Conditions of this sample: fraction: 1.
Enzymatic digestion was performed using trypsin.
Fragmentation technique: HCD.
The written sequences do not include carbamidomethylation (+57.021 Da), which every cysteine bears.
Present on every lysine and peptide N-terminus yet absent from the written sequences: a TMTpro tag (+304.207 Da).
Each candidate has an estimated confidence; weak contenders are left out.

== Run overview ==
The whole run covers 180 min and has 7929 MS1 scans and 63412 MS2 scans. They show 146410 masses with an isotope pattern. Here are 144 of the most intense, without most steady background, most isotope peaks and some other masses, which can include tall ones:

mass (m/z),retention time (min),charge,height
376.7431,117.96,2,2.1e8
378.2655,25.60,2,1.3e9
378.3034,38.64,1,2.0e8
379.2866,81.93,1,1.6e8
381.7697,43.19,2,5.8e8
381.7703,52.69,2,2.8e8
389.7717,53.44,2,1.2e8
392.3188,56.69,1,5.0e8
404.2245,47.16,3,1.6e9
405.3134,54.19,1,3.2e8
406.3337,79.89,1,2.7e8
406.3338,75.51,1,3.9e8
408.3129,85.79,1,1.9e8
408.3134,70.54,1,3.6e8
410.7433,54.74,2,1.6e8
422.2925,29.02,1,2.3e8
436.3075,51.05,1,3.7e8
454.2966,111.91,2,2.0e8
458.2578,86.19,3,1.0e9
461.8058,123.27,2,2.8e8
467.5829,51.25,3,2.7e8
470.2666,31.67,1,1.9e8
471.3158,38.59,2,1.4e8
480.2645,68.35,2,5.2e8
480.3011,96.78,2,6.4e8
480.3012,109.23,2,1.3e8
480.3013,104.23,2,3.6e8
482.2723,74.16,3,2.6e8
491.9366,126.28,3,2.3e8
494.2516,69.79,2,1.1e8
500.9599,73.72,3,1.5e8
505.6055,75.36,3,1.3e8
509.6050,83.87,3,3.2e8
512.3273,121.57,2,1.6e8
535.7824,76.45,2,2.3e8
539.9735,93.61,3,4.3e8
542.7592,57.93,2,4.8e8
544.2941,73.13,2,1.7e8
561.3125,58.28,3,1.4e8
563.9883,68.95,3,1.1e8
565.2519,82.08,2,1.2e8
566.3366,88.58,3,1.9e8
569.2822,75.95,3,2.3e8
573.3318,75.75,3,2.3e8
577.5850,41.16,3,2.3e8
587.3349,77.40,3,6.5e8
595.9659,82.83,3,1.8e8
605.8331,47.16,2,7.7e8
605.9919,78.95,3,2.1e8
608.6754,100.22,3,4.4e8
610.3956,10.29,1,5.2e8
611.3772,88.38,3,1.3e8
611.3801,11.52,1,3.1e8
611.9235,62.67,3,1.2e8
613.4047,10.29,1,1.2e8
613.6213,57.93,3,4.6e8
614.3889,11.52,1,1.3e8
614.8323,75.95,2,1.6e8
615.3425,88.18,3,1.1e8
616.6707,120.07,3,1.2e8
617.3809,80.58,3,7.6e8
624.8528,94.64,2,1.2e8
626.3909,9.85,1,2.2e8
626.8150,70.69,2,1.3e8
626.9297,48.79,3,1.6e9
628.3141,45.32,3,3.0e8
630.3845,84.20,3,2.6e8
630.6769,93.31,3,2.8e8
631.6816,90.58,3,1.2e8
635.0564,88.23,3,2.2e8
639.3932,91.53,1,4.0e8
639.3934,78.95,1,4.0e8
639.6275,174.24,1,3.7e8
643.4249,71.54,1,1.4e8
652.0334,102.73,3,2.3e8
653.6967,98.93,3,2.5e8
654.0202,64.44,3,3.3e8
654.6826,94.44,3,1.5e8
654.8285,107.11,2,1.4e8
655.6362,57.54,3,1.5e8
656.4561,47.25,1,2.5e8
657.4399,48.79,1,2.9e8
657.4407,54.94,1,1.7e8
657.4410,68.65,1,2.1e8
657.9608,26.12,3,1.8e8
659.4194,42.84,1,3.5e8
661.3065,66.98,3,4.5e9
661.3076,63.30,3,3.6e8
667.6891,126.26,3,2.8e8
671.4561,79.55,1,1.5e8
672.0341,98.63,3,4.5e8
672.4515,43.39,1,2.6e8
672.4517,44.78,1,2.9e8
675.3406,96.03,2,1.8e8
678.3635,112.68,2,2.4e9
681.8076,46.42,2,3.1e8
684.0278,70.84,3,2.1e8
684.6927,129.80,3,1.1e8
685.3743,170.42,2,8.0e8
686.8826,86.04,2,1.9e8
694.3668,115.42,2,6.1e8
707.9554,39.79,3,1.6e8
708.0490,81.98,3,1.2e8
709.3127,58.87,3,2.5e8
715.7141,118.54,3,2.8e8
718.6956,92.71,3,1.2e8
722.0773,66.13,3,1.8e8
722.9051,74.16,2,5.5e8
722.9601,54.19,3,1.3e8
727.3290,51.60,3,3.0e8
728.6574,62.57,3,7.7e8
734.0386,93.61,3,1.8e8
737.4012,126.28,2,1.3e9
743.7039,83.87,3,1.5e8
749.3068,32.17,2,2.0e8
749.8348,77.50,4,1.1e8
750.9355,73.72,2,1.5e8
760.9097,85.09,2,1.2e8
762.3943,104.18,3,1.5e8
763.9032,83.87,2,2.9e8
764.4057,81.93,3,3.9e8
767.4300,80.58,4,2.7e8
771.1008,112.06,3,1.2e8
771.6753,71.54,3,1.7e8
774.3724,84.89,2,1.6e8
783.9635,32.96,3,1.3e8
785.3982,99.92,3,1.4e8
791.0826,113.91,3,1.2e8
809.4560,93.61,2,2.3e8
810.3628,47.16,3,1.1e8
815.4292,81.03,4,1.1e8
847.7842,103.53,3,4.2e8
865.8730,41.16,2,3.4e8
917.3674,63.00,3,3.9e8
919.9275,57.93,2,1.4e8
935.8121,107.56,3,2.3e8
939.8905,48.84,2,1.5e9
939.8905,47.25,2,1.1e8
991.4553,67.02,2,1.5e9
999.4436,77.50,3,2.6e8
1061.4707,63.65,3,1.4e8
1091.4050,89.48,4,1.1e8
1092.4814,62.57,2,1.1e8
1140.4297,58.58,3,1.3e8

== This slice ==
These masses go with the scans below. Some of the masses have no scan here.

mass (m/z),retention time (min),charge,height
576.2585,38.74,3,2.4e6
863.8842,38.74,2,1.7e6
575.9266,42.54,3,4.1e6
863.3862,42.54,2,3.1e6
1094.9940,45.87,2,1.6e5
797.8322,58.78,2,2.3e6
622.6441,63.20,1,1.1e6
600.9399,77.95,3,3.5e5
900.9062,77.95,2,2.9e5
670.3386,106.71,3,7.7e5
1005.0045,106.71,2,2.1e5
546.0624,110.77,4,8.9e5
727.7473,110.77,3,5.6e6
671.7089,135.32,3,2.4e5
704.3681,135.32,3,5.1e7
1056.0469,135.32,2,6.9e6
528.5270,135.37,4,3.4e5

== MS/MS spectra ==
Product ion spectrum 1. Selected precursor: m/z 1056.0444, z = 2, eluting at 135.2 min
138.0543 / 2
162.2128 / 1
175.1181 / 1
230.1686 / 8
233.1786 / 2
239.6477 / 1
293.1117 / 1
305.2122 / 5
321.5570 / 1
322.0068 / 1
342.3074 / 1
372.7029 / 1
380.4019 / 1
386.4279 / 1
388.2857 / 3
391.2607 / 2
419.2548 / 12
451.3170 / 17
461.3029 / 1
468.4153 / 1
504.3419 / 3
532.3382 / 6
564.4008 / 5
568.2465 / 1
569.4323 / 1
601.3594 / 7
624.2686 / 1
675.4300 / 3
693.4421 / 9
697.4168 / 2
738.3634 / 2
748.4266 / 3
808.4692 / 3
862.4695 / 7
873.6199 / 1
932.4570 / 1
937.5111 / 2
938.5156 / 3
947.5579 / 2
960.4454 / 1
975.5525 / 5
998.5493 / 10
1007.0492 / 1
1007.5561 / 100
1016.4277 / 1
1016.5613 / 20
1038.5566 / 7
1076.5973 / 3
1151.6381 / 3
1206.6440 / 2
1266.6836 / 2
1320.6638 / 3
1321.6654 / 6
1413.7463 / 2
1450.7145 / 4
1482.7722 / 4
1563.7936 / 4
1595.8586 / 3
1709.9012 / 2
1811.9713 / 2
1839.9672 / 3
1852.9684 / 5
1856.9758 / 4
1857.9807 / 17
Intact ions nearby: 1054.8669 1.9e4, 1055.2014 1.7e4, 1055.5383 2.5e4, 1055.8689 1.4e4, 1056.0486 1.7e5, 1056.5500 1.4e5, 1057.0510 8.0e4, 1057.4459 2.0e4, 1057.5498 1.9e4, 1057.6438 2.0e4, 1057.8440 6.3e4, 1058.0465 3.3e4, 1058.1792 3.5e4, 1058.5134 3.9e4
Peak assignments: 451.32 = y1 +K; 564.40 = y2 +L; 693.44 = y3 +E; 808.47 = y4 +D; 937.51 = y5 +E; 1038.56 = y6 +T; 1151.64 = y7 +I; 419.25 = b1 +N; 532.34 = b2 +L; 960.45 = b5 +S[Phospho]FN; 675.43 = y3-H2O; 601.36 = b3-H3PO4; 748.43 = b4-H3PO4; 862.47 = b5-H3PO4; 975.55 = b6-H3PO4; 1076.60 = b7-H3PO4; 1320.66 = b9-H3PO4; 391.26 = a1; 504.34 = a2; 932.46 = a5; 1007.05 = prec-H3PO4²⁺; 305.21 = intact tag
Sequences that fit: {"NLS[Phospho]FNITEDELK": 0.99}

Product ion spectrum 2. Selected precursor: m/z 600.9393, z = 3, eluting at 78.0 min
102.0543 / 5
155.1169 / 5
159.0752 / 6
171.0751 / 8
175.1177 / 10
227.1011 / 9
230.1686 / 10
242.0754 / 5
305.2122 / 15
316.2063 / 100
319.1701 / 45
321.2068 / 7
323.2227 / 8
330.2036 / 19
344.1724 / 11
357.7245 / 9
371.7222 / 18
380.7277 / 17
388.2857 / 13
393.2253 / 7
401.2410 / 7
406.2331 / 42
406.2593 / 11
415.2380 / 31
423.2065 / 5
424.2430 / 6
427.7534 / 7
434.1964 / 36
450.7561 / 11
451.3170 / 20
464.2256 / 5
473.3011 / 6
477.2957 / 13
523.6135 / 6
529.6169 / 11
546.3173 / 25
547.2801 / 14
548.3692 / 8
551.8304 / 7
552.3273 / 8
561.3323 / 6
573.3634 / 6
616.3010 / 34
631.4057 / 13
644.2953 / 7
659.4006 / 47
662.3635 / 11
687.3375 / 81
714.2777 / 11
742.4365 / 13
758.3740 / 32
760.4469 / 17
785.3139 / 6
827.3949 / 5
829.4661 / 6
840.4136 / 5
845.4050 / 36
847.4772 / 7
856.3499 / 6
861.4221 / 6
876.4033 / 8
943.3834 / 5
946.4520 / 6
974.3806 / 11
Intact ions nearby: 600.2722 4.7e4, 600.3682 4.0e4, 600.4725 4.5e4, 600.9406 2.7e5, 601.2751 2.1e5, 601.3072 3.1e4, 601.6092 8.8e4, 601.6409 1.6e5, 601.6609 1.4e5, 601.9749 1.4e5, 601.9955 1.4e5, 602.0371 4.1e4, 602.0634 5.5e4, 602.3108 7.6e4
Peak assignments: 175.12 = y1 +R; 319.17 = y3 +GS; 434.20 = y4 +D; 547.28 = y5 +I; 714.28 = y6 +S[Phospho]; 785.31 = y7 +A; 856.35 = y8 +A; 943.38 = y9 +S; 406.26 = b1 +T; 477.30 = b2 +A; 644.30 = b3 +S[Phospho]; 687.34 = y7-H3PO4; 344.17 = y7-H3PO4²⁺; 758.37 = y8-H3PO4; 845.41 = y9-H3PO4; 423.21 = y9-H3PO4²⁺; 946.45 = y10-H3PO4; 546.32 = b3-H3PO4; 659.40 = b4-H3PO4; 760.45 = b5-H3PO4; 840.41 = b5-H2O; 847.48 = b6-H3PO4; 616.30 = a3; 159.08 = internal SA; 305.21 = intact tag
Sequences that fit: {"TAS[Phospho]LTSAAS[Phospho]IDGSR": 0.99}

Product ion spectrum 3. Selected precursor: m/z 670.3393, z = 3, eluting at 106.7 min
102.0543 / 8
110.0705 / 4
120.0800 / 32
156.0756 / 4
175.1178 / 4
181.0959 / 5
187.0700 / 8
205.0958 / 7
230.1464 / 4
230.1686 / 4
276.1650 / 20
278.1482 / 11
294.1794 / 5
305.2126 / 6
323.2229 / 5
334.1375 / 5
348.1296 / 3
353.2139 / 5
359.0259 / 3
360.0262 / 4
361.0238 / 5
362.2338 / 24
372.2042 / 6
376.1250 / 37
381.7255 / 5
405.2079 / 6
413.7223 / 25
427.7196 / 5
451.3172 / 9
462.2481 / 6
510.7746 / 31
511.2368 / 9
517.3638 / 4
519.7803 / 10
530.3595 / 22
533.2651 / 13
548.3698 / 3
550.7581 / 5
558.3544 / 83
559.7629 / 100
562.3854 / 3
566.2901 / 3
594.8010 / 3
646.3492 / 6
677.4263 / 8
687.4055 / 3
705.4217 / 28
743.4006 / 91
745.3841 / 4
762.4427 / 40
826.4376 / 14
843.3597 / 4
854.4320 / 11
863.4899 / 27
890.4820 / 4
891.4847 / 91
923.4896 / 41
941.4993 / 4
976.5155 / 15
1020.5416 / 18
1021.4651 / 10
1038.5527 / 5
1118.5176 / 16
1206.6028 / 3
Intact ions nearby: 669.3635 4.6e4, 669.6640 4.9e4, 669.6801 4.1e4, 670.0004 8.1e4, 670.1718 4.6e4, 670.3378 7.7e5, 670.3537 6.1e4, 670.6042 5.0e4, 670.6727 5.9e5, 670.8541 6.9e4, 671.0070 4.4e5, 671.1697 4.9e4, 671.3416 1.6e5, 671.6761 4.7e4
Peak assignments: 175.12 = y1 +R; 276.17 = y2 +T; 405.21 = y3 +E; 533.27 = y4 +Q; 646.35 = y5 +L; 743.40 = y6 +P; 372.20 = y6²⁺; 1021.47 = y8 +PT[Phospho]; 511.24 = y8²⁺; 1118.52 = y9 +P; 559.76 = y9²⁺; 362.23 = b1 +G; 558.35 = b3 +PV; 705.42 = b4 +F; 762.44 = b5 +G; 891.48 = b6 +E; 826.44 = y7-H3PO4; 413.72 = y7-H3PO4²⁺; 923.49 = y8-H3PO4; 462.25 = y8-H3PO4²⁺; 1020.54 = y9-H3PO4; 510.77 = y9-H3PO4²⁺; 550.76 = y9-H2O²⁺; 1206.60 = y11-H3PO4; 687.41 = b4-H2O; 530.36 = a3; 677.43 = a4; 863.49 = a6; 187.07 = internal GE; 205.10 = internal FG; 334.14 = internal FGE; 376.13 = internal PPT[Phospho]; 102.05 = Imm-E; 120.08 = Imm-F; 305.21 = intact tag
Sequences that fit: {"GPVFGEPPT[Phospho]PLQETR": 0.99}

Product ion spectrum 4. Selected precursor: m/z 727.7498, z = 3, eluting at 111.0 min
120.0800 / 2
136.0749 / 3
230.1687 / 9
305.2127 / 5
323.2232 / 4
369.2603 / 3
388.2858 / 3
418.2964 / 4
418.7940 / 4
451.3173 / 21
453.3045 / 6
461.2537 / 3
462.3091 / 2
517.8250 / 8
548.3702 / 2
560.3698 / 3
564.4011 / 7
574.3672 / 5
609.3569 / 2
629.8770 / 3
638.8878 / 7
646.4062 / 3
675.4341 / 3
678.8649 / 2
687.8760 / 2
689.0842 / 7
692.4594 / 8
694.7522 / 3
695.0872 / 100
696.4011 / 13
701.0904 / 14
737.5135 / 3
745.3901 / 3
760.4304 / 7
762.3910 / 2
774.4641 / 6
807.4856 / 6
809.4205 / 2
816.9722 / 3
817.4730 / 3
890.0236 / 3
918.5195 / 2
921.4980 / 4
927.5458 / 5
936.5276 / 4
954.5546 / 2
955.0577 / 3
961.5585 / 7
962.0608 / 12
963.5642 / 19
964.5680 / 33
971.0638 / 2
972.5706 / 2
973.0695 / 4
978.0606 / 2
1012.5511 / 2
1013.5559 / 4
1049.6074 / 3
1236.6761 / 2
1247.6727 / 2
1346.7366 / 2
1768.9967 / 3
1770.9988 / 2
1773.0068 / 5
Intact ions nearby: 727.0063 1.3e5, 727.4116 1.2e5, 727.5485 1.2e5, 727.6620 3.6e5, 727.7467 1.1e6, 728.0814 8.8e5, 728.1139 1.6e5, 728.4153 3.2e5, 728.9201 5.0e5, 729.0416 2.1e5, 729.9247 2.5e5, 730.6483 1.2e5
Peak assignments: 451.32 = y1 +K; 564.40 = y2 +L; 692.46 = y3 +Q; 807.49 = y4 +D; 936.53 = y5 +E; 1049.61 = y6 +I; 737.51 = b1 +K; 369.26 = b1²⁺; 418.79 = b2²⁺ +V; 687.88 = b6²⁺; 745.39 = b7²⁺ +D; 809.42 = b8²⁺ +Q; 675.43 = y3-NH3; 918.52 = y5-H2O; 1247.67 = y8-H3PO4; 1346.74 = y9-H3PO4; 453.30 = b3-H3PO4²⁺; 517.83 = b4-H3PO4²⁺; 574.37 = b5-H3PO4²⁺; 638.89 = b6-H3PO4²⁺; 678.86 = b6-H2O²⁺; 696.40 = b7-H3PO4²⁺; 760.43 = b8-H3PO4²⁺; 816.97 = b9-H3PO4²⁺; 695.09 = prec-H3PO4³⁺; 305.21 = intact tag; 817.47 = b9-H3PO4²⁺+i
Sequences that fit: {"KVS[Phospho]EIEDQLK": 0.98}

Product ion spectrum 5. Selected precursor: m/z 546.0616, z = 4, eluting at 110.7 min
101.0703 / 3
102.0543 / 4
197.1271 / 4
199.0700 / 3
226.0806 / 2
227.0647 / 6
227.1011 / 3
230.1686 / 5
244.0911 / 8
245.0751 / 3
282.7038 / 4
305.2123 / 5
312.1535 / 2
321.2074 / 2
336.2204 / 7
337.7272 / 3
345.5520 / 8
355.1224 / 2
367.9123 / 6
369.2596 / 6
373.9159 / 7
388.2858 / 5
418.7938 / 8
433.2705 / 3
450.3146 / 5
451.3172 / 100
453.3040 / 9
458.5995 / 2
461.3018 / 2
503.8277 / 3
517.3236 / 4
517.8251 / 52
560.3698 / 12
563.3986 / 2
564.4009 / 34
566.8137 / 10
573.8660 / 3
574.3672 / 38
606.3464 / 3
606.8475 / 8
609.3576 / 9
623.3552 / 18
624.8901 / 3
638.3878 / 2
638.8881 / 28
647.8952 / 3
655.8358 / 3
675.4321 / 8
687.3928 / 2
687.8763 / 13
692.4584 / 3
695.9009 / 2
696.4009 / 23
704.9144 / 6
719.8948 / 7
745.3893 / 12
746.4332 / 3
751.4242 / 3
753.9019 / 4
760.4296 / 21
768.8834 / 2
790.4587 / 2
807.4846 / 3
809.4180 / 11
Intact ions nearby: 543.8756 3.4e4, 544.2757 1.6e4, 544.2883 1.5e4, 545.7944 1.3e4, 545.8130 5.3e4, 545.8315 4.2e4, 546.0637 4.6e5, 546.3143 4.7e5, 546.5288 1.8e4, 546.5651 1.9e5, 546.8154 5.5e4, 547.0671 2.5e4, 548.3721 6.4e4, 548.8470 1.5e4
The same neutral mass as scan 4, at another charge and at about the same time. The peaks in common include that scan's b2²⁺, b6²⁺, b7²⁺, b8²⁺, y1, y2, y3 and y4.
Peak assignments: 451.32 = y1 +K; 564.40 = y2 +L; 282.70 = y2²⁺; 692.46 = y3 +Q; 807.48 = y4 +D; 369.26 = b1²⁺ +K; 418.79 = b2²⁺ +V; 566.81 = b4²⁺ +S[Phospho]E; 623.36 = b5²⁺ +I; 687.88 = b6²⁺ +E; 745.39 = b7²⁺ +D; 809.42 = b8²⁺ +Q; 675.43 = y3-NH3; 790.46 = y4-NH3; 453.30 = b3-H3PO4²⁺; 517.83 = b4-H3PO4²⁺; 574.37 = b5-H3PO4²⁺; 638.89 = b6-H3PO4²⁺; 696.40 = b7-H3PO4²⁺; 760.43 = b8-H3PO4²⁺; 227.06 = internal ED-H2O; 244.09 = internal DQ; 245.08 = internal ED; 101.07 = Imm-Q; 102.05 = Imm-E; 305.21 = intact tag
Sequences that fit: {"KVS[Phospho]EIEDQLK": 0.99}

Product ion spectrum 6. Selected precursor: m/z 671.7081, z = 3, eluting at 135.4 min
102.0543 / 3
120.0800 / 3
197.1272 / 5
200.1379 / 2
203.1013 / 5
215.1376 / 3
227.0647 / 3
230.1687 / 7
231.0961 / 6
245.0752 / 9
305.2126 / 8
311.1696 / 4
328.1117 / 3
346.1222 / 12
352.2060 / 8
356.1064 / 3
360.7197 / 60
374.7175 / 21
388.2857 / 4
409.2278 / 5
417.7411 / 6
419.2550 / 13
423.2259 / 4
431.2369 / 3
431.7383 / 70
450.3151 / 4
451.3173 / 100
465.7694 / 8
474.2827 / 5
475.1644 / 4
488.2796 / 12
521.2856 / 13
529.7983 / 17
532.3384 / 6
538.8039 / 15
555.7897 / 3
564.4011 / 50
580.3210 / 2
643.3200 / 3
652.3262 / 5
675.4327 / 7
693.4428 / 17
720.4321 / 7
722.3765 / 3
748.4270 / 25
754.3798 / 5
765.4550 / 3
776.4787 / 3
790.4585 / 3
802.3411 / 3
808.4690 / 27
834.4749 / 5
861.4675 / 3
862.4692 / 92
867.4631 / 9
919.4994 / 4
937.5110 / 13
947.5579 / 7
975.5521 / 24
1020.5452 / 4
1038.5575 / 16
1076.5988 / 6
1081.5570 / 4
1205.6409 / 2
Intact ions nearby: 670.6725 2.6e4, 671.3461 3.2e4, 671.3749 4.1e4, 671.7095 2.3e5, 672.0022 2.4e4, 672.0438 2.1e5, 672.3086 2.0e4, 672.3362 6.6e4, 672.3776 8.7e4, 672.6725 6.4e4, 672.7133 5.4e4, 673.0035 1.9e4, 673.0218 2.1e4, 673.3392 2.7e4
Compared with scan 1, this peptide measures about 97.97 Da lighter. Shared peaks include that scan's b1, b2, y1, y2, y3, y4, y5 and y6. Moved by the same mass: that scan's b5 to 862.47.
Peak assignments: 451.32 = y1 +K; 564.40 = y2 +L; 693.44 = y3 +E; 808.47 = y4 +D; 937.51 = y5 +E; 1038.56 = y6 +T; 419.26 = b1 +N; 532.34 = b2 +L; 748.43 = b4 +S[Dehydrated]F; 862.47 = b5 +N; 975.55 = b6 +I; 1076.60 = b7 +T; 1205.64 = b8 +E; 675.43 = y3-H2O; 790.46 = y4-H2O; 919.50 = y5-H2O; 1020.55 = y6-H2O; 720.43 = a4; 834.47 = a5; 947.56 = a6; 197.13 = internal IT-H2O; 203.10 = internal TE-CO; 215.14 = internal IT; 227.06 = internal ED-H2O; 231.10 = internal TE; 245.08 = internal ED; 328.11 = internal TED-H2O; 346.12 = internal TED; 475.16 = internal TEDE; 102.05 = Imm-E; 120.08 = Imm-F; 305.21 = intact tag
Sequences that fit: {"NLS[Dehydrated]FNITEDELK": 0.90}

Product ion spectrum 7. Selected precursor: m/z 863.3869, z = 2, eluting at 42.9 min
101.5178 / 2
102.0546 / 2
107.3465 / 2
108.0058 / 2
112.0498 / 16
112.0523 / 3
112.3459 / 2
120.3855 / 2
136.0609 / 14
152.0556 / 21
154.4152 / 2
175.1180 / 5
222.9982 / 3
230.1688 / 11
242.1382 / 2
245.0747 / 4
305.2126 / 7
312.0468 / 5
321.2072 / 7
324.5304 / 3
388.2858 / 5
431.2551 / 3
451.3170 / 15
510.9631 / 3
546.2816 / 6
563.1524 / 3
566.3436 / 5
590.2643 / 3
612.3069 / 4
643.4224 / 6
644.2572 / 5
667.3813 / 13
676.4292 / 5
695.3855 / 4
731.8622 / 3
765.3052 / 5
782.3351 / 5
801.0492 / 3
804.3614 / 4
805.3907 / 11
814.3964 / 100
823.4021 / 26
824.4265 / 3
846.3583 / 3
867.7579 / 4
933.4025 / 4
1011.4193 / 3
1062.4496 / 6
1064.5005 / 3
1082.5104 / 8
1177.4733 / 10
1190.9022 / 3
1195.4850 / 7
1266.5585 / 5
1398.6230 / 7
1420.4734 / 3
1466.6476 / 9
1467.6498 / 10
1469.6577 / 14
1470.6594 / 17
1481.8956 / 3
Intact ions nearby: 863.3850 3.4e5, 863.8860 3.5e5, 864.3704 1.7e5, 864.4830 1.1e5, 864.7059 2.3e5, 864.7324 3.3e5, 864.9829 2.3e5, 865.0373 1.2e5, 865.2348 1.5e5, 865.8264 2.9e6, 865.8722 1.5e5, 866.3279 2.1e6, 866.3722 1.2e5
Peak assignments: 451.32 = y1 +K; 566.34 = y2 +D; 695.39 = y3 +E; 824.43 = y4 +E; 1082.51 = y6 +EE; 644.26 = b3 +GS[Phospho]D; 1064.50 = y6-H2O; 590.26 = y7-H2O²⁺; 1266.56 = y8-H3PO4; 431.26 = b2-H3PO4; 546.28 = b3-H3PO4; 804.36 = b5-H3PO4; 933.40 = b6-H3PO4; 1062.45 = b7-H3PO4; 1177.47 = b8-H3PO4; 814.40 = prec-H3PO4²⁺; 102.05 = Imm-E; 305.21 = intact tag
Sequences that fit: {"GS[Phospho]DEEEEDK": 0.99}

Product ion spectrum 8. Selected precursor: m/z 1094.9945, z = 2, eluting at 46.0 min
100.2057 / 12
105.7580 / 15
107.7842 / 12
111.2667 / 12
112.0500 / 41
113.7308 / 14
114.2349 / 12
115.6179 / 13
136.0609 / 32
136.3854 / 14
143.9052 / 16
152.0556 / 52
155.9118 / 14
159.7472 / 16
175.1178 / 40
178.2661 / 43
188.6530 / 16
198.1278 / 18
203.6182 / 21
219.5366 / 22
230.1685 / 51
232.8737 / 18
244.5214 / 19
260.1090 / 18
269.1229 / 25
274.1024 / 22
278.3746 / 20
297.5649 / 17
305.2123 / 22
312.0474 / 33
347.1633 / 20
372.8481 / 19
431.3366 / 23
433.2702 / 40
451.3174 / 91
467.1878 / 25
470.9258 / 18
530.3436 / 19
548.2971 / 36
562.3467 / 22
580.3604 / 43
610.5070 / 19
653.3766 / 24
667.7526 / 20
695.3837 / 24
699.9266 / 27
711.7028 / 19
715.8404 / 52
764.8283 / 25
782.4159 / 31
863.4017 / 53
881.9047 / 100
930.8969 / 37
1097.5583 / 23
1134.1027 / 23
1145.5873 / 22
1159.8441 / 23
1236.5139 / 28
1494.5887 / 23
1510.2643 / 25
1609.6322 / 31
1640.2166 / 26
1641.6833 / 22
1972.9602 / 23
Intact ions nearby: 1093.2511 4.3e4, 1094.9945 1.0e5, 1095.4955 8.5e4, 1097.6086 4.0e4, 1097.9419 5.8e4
Peak assignments: 451.32 = y1 +K; 580.36 = y2 +E; 695.38 = y3 +D; 1641.68 = y11; 433.27 = b1 +Q; 548.30 = b2 +D; 863.40 = b5 +AED; 1236.51 = b8 +EED; 1494.59 = b10 +EE; 1609.63 = b11 +D; 562.35 = y2-H2O; 305.21 = intact tag
Sequences that fit: {"QDAEDEEDEEDEK": 0.99}

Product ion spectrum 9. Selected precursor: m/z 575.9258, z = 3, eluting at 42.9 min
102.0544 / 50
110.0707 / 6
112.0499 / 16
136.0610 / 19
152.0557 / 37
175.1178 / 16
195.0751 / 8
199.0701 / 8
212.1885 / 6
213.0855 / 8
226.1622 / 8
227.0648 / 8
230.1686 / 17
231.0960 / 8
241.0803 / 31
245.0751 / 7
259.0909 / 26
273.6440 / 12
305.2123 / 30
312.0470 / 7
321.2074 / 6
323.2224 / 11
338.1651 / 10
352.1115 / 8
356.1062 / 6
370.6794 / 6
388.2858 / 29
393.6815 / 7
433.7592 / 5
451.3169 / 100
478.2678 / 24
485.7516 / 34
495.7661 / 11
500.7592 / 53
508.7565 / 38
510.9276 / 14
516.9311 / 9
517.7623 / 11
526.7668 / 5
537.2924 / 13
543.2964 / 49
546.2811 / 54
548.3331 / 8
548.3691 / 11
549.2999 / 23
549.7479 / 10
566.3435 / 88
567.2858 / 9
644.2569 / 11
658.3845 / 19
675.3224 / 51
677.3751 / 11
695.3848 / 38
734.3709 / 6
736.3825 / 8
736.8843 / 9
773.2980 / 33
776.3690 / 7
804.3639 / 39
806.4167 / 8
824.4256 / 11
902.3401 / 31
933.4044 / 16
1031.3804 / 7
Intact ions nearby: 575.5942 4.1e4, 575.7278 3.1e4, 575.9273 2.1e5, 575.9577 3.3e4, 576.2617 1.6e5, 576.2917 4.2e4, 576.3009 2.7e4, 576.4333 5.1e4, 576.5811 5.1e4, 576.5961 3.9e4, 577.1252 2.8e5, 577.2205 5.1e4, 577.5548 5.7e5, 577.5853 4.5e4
Same neutral mass as scan 7, at another charge and at about the same time. Shared peaks include that scan's b3, y1, y2, y3 and y4.
Peak assignments: 451.32 = y1 +K; 226.16 = y1²⁺; 566.34 = y2 +D; 695.38 = y3 +E; 824.43 = y4 +E; 644.26 = b3 +GS[Phospho]D; 773.30 = b4 +E; 902.34 = b5 +E; 1031.38 = b6 +E; 548.33 = y2-H2O; 677.38 = y3-H2O; 806.42 = y4-H2O; 546.28 = b3-H3PO4; 675.32 = b4-H3PO4; 804.36 = b5-H3PO4; 933.40 = b6-H3PO4; 227.06 = internal DE-H2O; 231.10 = internal EE-CO; 241.08 = internal EE-H2O; 245.08 = internal DE; 259.09 = internal EE; 102.05 = Imm-E; 305.21 = intact tag
Sequences that fit: {"GS[Phospho]DEEEEDK": 0.99}

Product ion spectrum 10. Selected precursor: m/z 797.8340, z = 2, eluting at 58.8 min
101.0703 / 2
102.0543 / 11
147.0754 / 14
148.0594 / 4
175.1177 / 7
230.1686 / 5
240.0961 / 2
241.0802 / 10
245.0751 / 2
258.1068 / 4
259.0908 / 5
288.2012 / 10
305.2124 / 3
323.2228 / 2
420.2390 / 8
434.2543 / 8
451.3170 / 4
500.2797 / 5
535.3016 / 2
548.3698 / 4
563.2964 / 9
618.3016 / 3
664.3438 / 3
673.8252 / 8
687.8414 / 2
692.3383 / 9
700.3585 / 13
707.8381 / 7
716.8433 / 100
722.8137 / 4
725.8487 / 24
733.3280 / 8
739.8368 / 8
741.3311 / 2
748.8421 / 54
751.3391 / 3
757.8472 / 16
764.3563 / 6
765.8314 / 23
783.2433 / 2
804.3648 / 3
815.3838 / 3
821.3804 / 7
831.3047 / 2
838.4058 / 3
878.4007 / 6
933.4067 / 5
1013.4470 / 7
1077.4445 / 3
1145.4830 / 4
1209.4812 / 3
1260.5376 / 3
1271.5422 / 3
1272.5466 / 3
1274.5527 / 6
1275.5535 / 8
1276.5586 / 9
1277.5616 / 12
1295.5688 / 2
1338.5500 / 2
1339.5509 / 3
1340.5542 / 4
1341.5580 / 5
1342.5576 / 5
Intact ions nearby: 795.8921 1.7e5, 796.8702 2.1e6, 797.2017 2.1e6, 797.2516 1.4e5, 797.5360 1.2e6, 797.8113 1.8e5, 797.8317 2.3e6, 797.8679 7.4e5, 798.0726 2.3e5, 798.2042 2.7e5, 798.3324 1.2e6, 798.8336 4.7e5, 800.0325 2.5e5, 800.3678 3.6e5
Peak assignments: 175.12 = y1 +R; 288.20 = y2 +L; 764.36 = y6; 420.24 = b1 +D; 831.30 = b4 +ES[Phospho]D; 500.28 = y4-CH4SO; 700.36 = y6-CH4SO; 815.38 = y7-CH4SO; 1077.44 = y9-H3PO4; 618.30 = b3-H3PO4; 733.33 = b4-H3PO4; 804.36 = b5-H3PO4; 933.41 = b6-H3PO4; 1209.48 = b8-H3PO4; 748.84 = prec-H3PO4²⁺; 765.83 = prec-CH4SO²⁺; 102.05 = Imm-E; 305.21 = intact tag
Sequences that fit: {"DES[Phospho]DAEM[Oxidation]ELR": 0.95}

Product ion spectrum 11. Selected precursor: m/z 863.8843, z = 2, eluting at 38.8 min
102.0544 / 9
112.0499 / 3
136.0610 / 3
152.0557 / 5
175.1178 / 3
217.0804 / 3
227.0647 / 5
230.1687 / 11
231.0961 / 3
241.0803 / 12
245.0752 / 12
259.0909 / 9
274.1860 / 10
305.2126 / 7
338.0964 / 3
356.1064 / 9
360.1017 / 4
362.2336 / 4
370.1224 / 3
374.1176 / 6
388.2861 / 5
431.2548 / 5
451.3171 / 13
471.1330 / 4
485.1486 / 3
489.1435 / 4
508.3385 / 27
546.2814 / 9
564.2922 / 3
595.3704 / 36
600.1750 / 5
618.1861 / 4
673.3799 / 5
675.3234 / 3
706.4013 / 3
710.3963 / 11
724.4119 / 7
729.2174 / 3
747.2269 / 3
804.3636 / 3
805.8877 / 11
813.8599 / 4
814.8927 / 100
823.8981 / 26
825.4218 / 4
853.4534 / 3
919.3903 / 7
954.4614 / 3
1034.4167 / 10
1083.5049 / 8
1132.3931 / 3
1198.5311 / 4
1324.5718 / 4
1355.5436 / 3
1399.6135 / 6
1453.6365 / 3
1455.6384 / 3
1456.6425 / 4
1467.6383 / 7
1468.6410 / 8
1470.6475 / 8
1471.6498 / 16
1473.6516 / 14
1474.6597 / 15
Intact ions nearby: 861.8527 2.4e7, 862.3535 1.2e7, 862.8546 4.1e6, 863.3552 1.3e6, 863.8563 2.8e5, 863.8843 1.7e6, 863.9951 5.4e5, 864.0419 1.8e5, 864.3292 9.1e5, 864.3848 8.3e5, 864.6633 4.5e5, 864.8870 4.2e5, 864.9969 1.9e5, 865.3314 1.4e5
Peak assignments: 451.32 = y1 +K; 508.34 = y2 +G; 595.37 = y3 +S; 710.40 = y4 +D; 825.42 = y5 +D; 954.46 = y6 +E; 1083.50 = y7 +E; 1198.53 = y8 +D; 362.23 = b1 +G; 1132.39 = b7; 431.25 = b2-H3PO4; 546.28 = b3-H3PO4; 675.32 = b4-H3PO4; 804.36 = b5-H3PO4; 919.39 = b6-H3PO4; 1034.42 = b7-H3PO4; 814.89 = prec-H3PO4²⁺; 217.08 = internal DE-CO; 227.06 = internal DE-H2O; 231.10 = internal EE-CO; 241.08 = internal EE-H2O; 245.08 = internal DE; 259.09 = internal EE; 356.11 = internal DEE-H2O; 360.10 = internal EDD; 374.12 = internal DEE; 489.14 = internal DEED; 102.05 = Imm-E; 305.21 = intact tag
Sequences that fit: {"GS[Phospho]DEEDDSGK": 0.99}

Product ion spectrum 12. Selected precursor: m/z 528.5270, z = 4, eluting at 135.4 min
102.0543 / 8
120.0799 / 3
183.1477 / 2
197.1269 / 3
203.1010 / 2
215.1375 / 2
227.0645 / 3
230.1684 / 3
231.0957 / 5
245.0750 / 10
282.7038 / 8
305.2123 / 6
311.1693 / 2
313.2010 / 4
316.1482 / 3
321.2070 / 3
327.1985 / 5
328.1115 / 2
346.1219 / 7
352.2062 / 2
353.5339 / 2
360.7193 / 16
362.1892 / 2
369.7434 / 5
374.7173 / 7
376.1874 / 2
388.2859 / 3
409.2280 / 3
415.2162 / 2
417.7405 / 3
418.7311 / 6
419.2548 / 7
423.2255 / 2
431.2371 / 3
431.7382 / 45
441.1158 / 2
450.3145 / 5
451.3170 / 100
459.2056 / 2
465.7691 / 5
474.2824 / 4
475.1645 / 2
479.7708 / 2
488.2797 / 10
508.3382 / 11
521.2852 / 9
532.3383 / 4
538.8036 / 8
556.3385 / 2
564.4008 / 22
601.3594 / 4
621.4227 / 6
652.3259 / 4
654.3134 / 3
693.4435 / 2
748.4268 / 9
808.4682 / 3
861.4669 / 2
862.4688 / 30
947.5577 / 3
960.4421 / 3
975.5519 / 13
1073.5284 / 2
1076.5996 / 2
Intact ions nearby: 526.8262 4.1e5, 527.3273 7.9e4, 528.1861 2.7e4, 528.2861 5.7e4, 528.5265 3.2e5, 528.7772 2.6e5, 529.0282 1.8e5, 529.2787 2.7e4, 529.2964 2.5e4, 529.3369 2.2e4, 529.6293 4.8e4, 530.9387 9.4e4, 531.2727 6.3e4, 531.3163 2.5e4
The same neutral mass as scan 1, in a different charge state and at about the same time. Recurring here: scan 1's b1, b2, b5, y1, y2, y3 and y4.
Peak assignments: 451.32 = y1 +K; 564.40 = y2 +L; 282.70 = y2²⁺; 693.44 = y3 +E; 808.47 = y4 +D; 419.25 = b1 +N; 532.34 = b2 +L; 960.44 = b5 +S[Phospho]FN; 1073.53 = b6 +I; 601.36 = b3-H3PO4; 748.43 = b4-H3PO4; 862.47 = b5-H3PO4; 975.55 = b6-H3PO4; 1076.60 = b7-H3PO4; 197.13 = internal IT-H2O; 203.10 = internal TE-CO; 215.14 = internal IT; 227.06 = internal ED-H2O; 231.10 = internal TE; 245.08 = internal ED; 328.11 = internal TED-H2O; 346.12 = internal TED; 459.21 = internal ITED; 475.16 = internal TEDE; 102.05 = Imm-E; 120.08 = Imm-F; 305.21 = intact tag
Sequences that fit: {"NLS[Phospho]FNITEDELK": 0.99}

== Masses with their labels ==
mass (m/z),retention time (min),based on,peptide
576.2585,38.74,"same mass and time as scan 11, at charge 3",GS[Phospho]DEEDDSGK
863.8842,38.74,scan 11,GS[Phospho]DEEDDSGK
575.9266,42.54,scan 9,GS[Phospho]DEEEEDK
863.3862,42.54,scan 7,GS[Phospho]DEEEEDK
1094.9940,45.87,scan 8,QDAEDEEDEEDEK
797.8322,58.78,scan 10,DES[Phospho]DAEM[Oxidation]ELR
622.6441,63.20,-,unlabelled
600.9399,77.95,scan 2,TAS[Phospho]LTSAAS[Phospho]IDGSR
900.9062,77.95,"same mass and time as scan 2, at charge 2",TAS[Phospho]LTSAAS[Phospho]IDGSR
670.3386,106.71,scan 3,GPVFGEPPT[Phospho]PLQETR
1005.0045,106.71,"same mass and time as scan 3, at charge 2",GPVFGEPPT[Phospho]PLQETR
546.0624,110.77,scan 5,KVS[Phospho]EIEDQLK
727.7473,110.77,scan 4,KVS[Phospho]EIEDQLK
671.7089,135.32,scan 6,NLS[Dehydrated]FNITEDELK
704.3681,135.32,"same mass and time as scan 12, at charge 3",NLS[Phospho]FNITEDELK
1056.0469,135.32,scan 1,NLS[Phospho]FNITEDELK
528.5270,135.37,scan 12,NLS[Phospho]FNITEDELK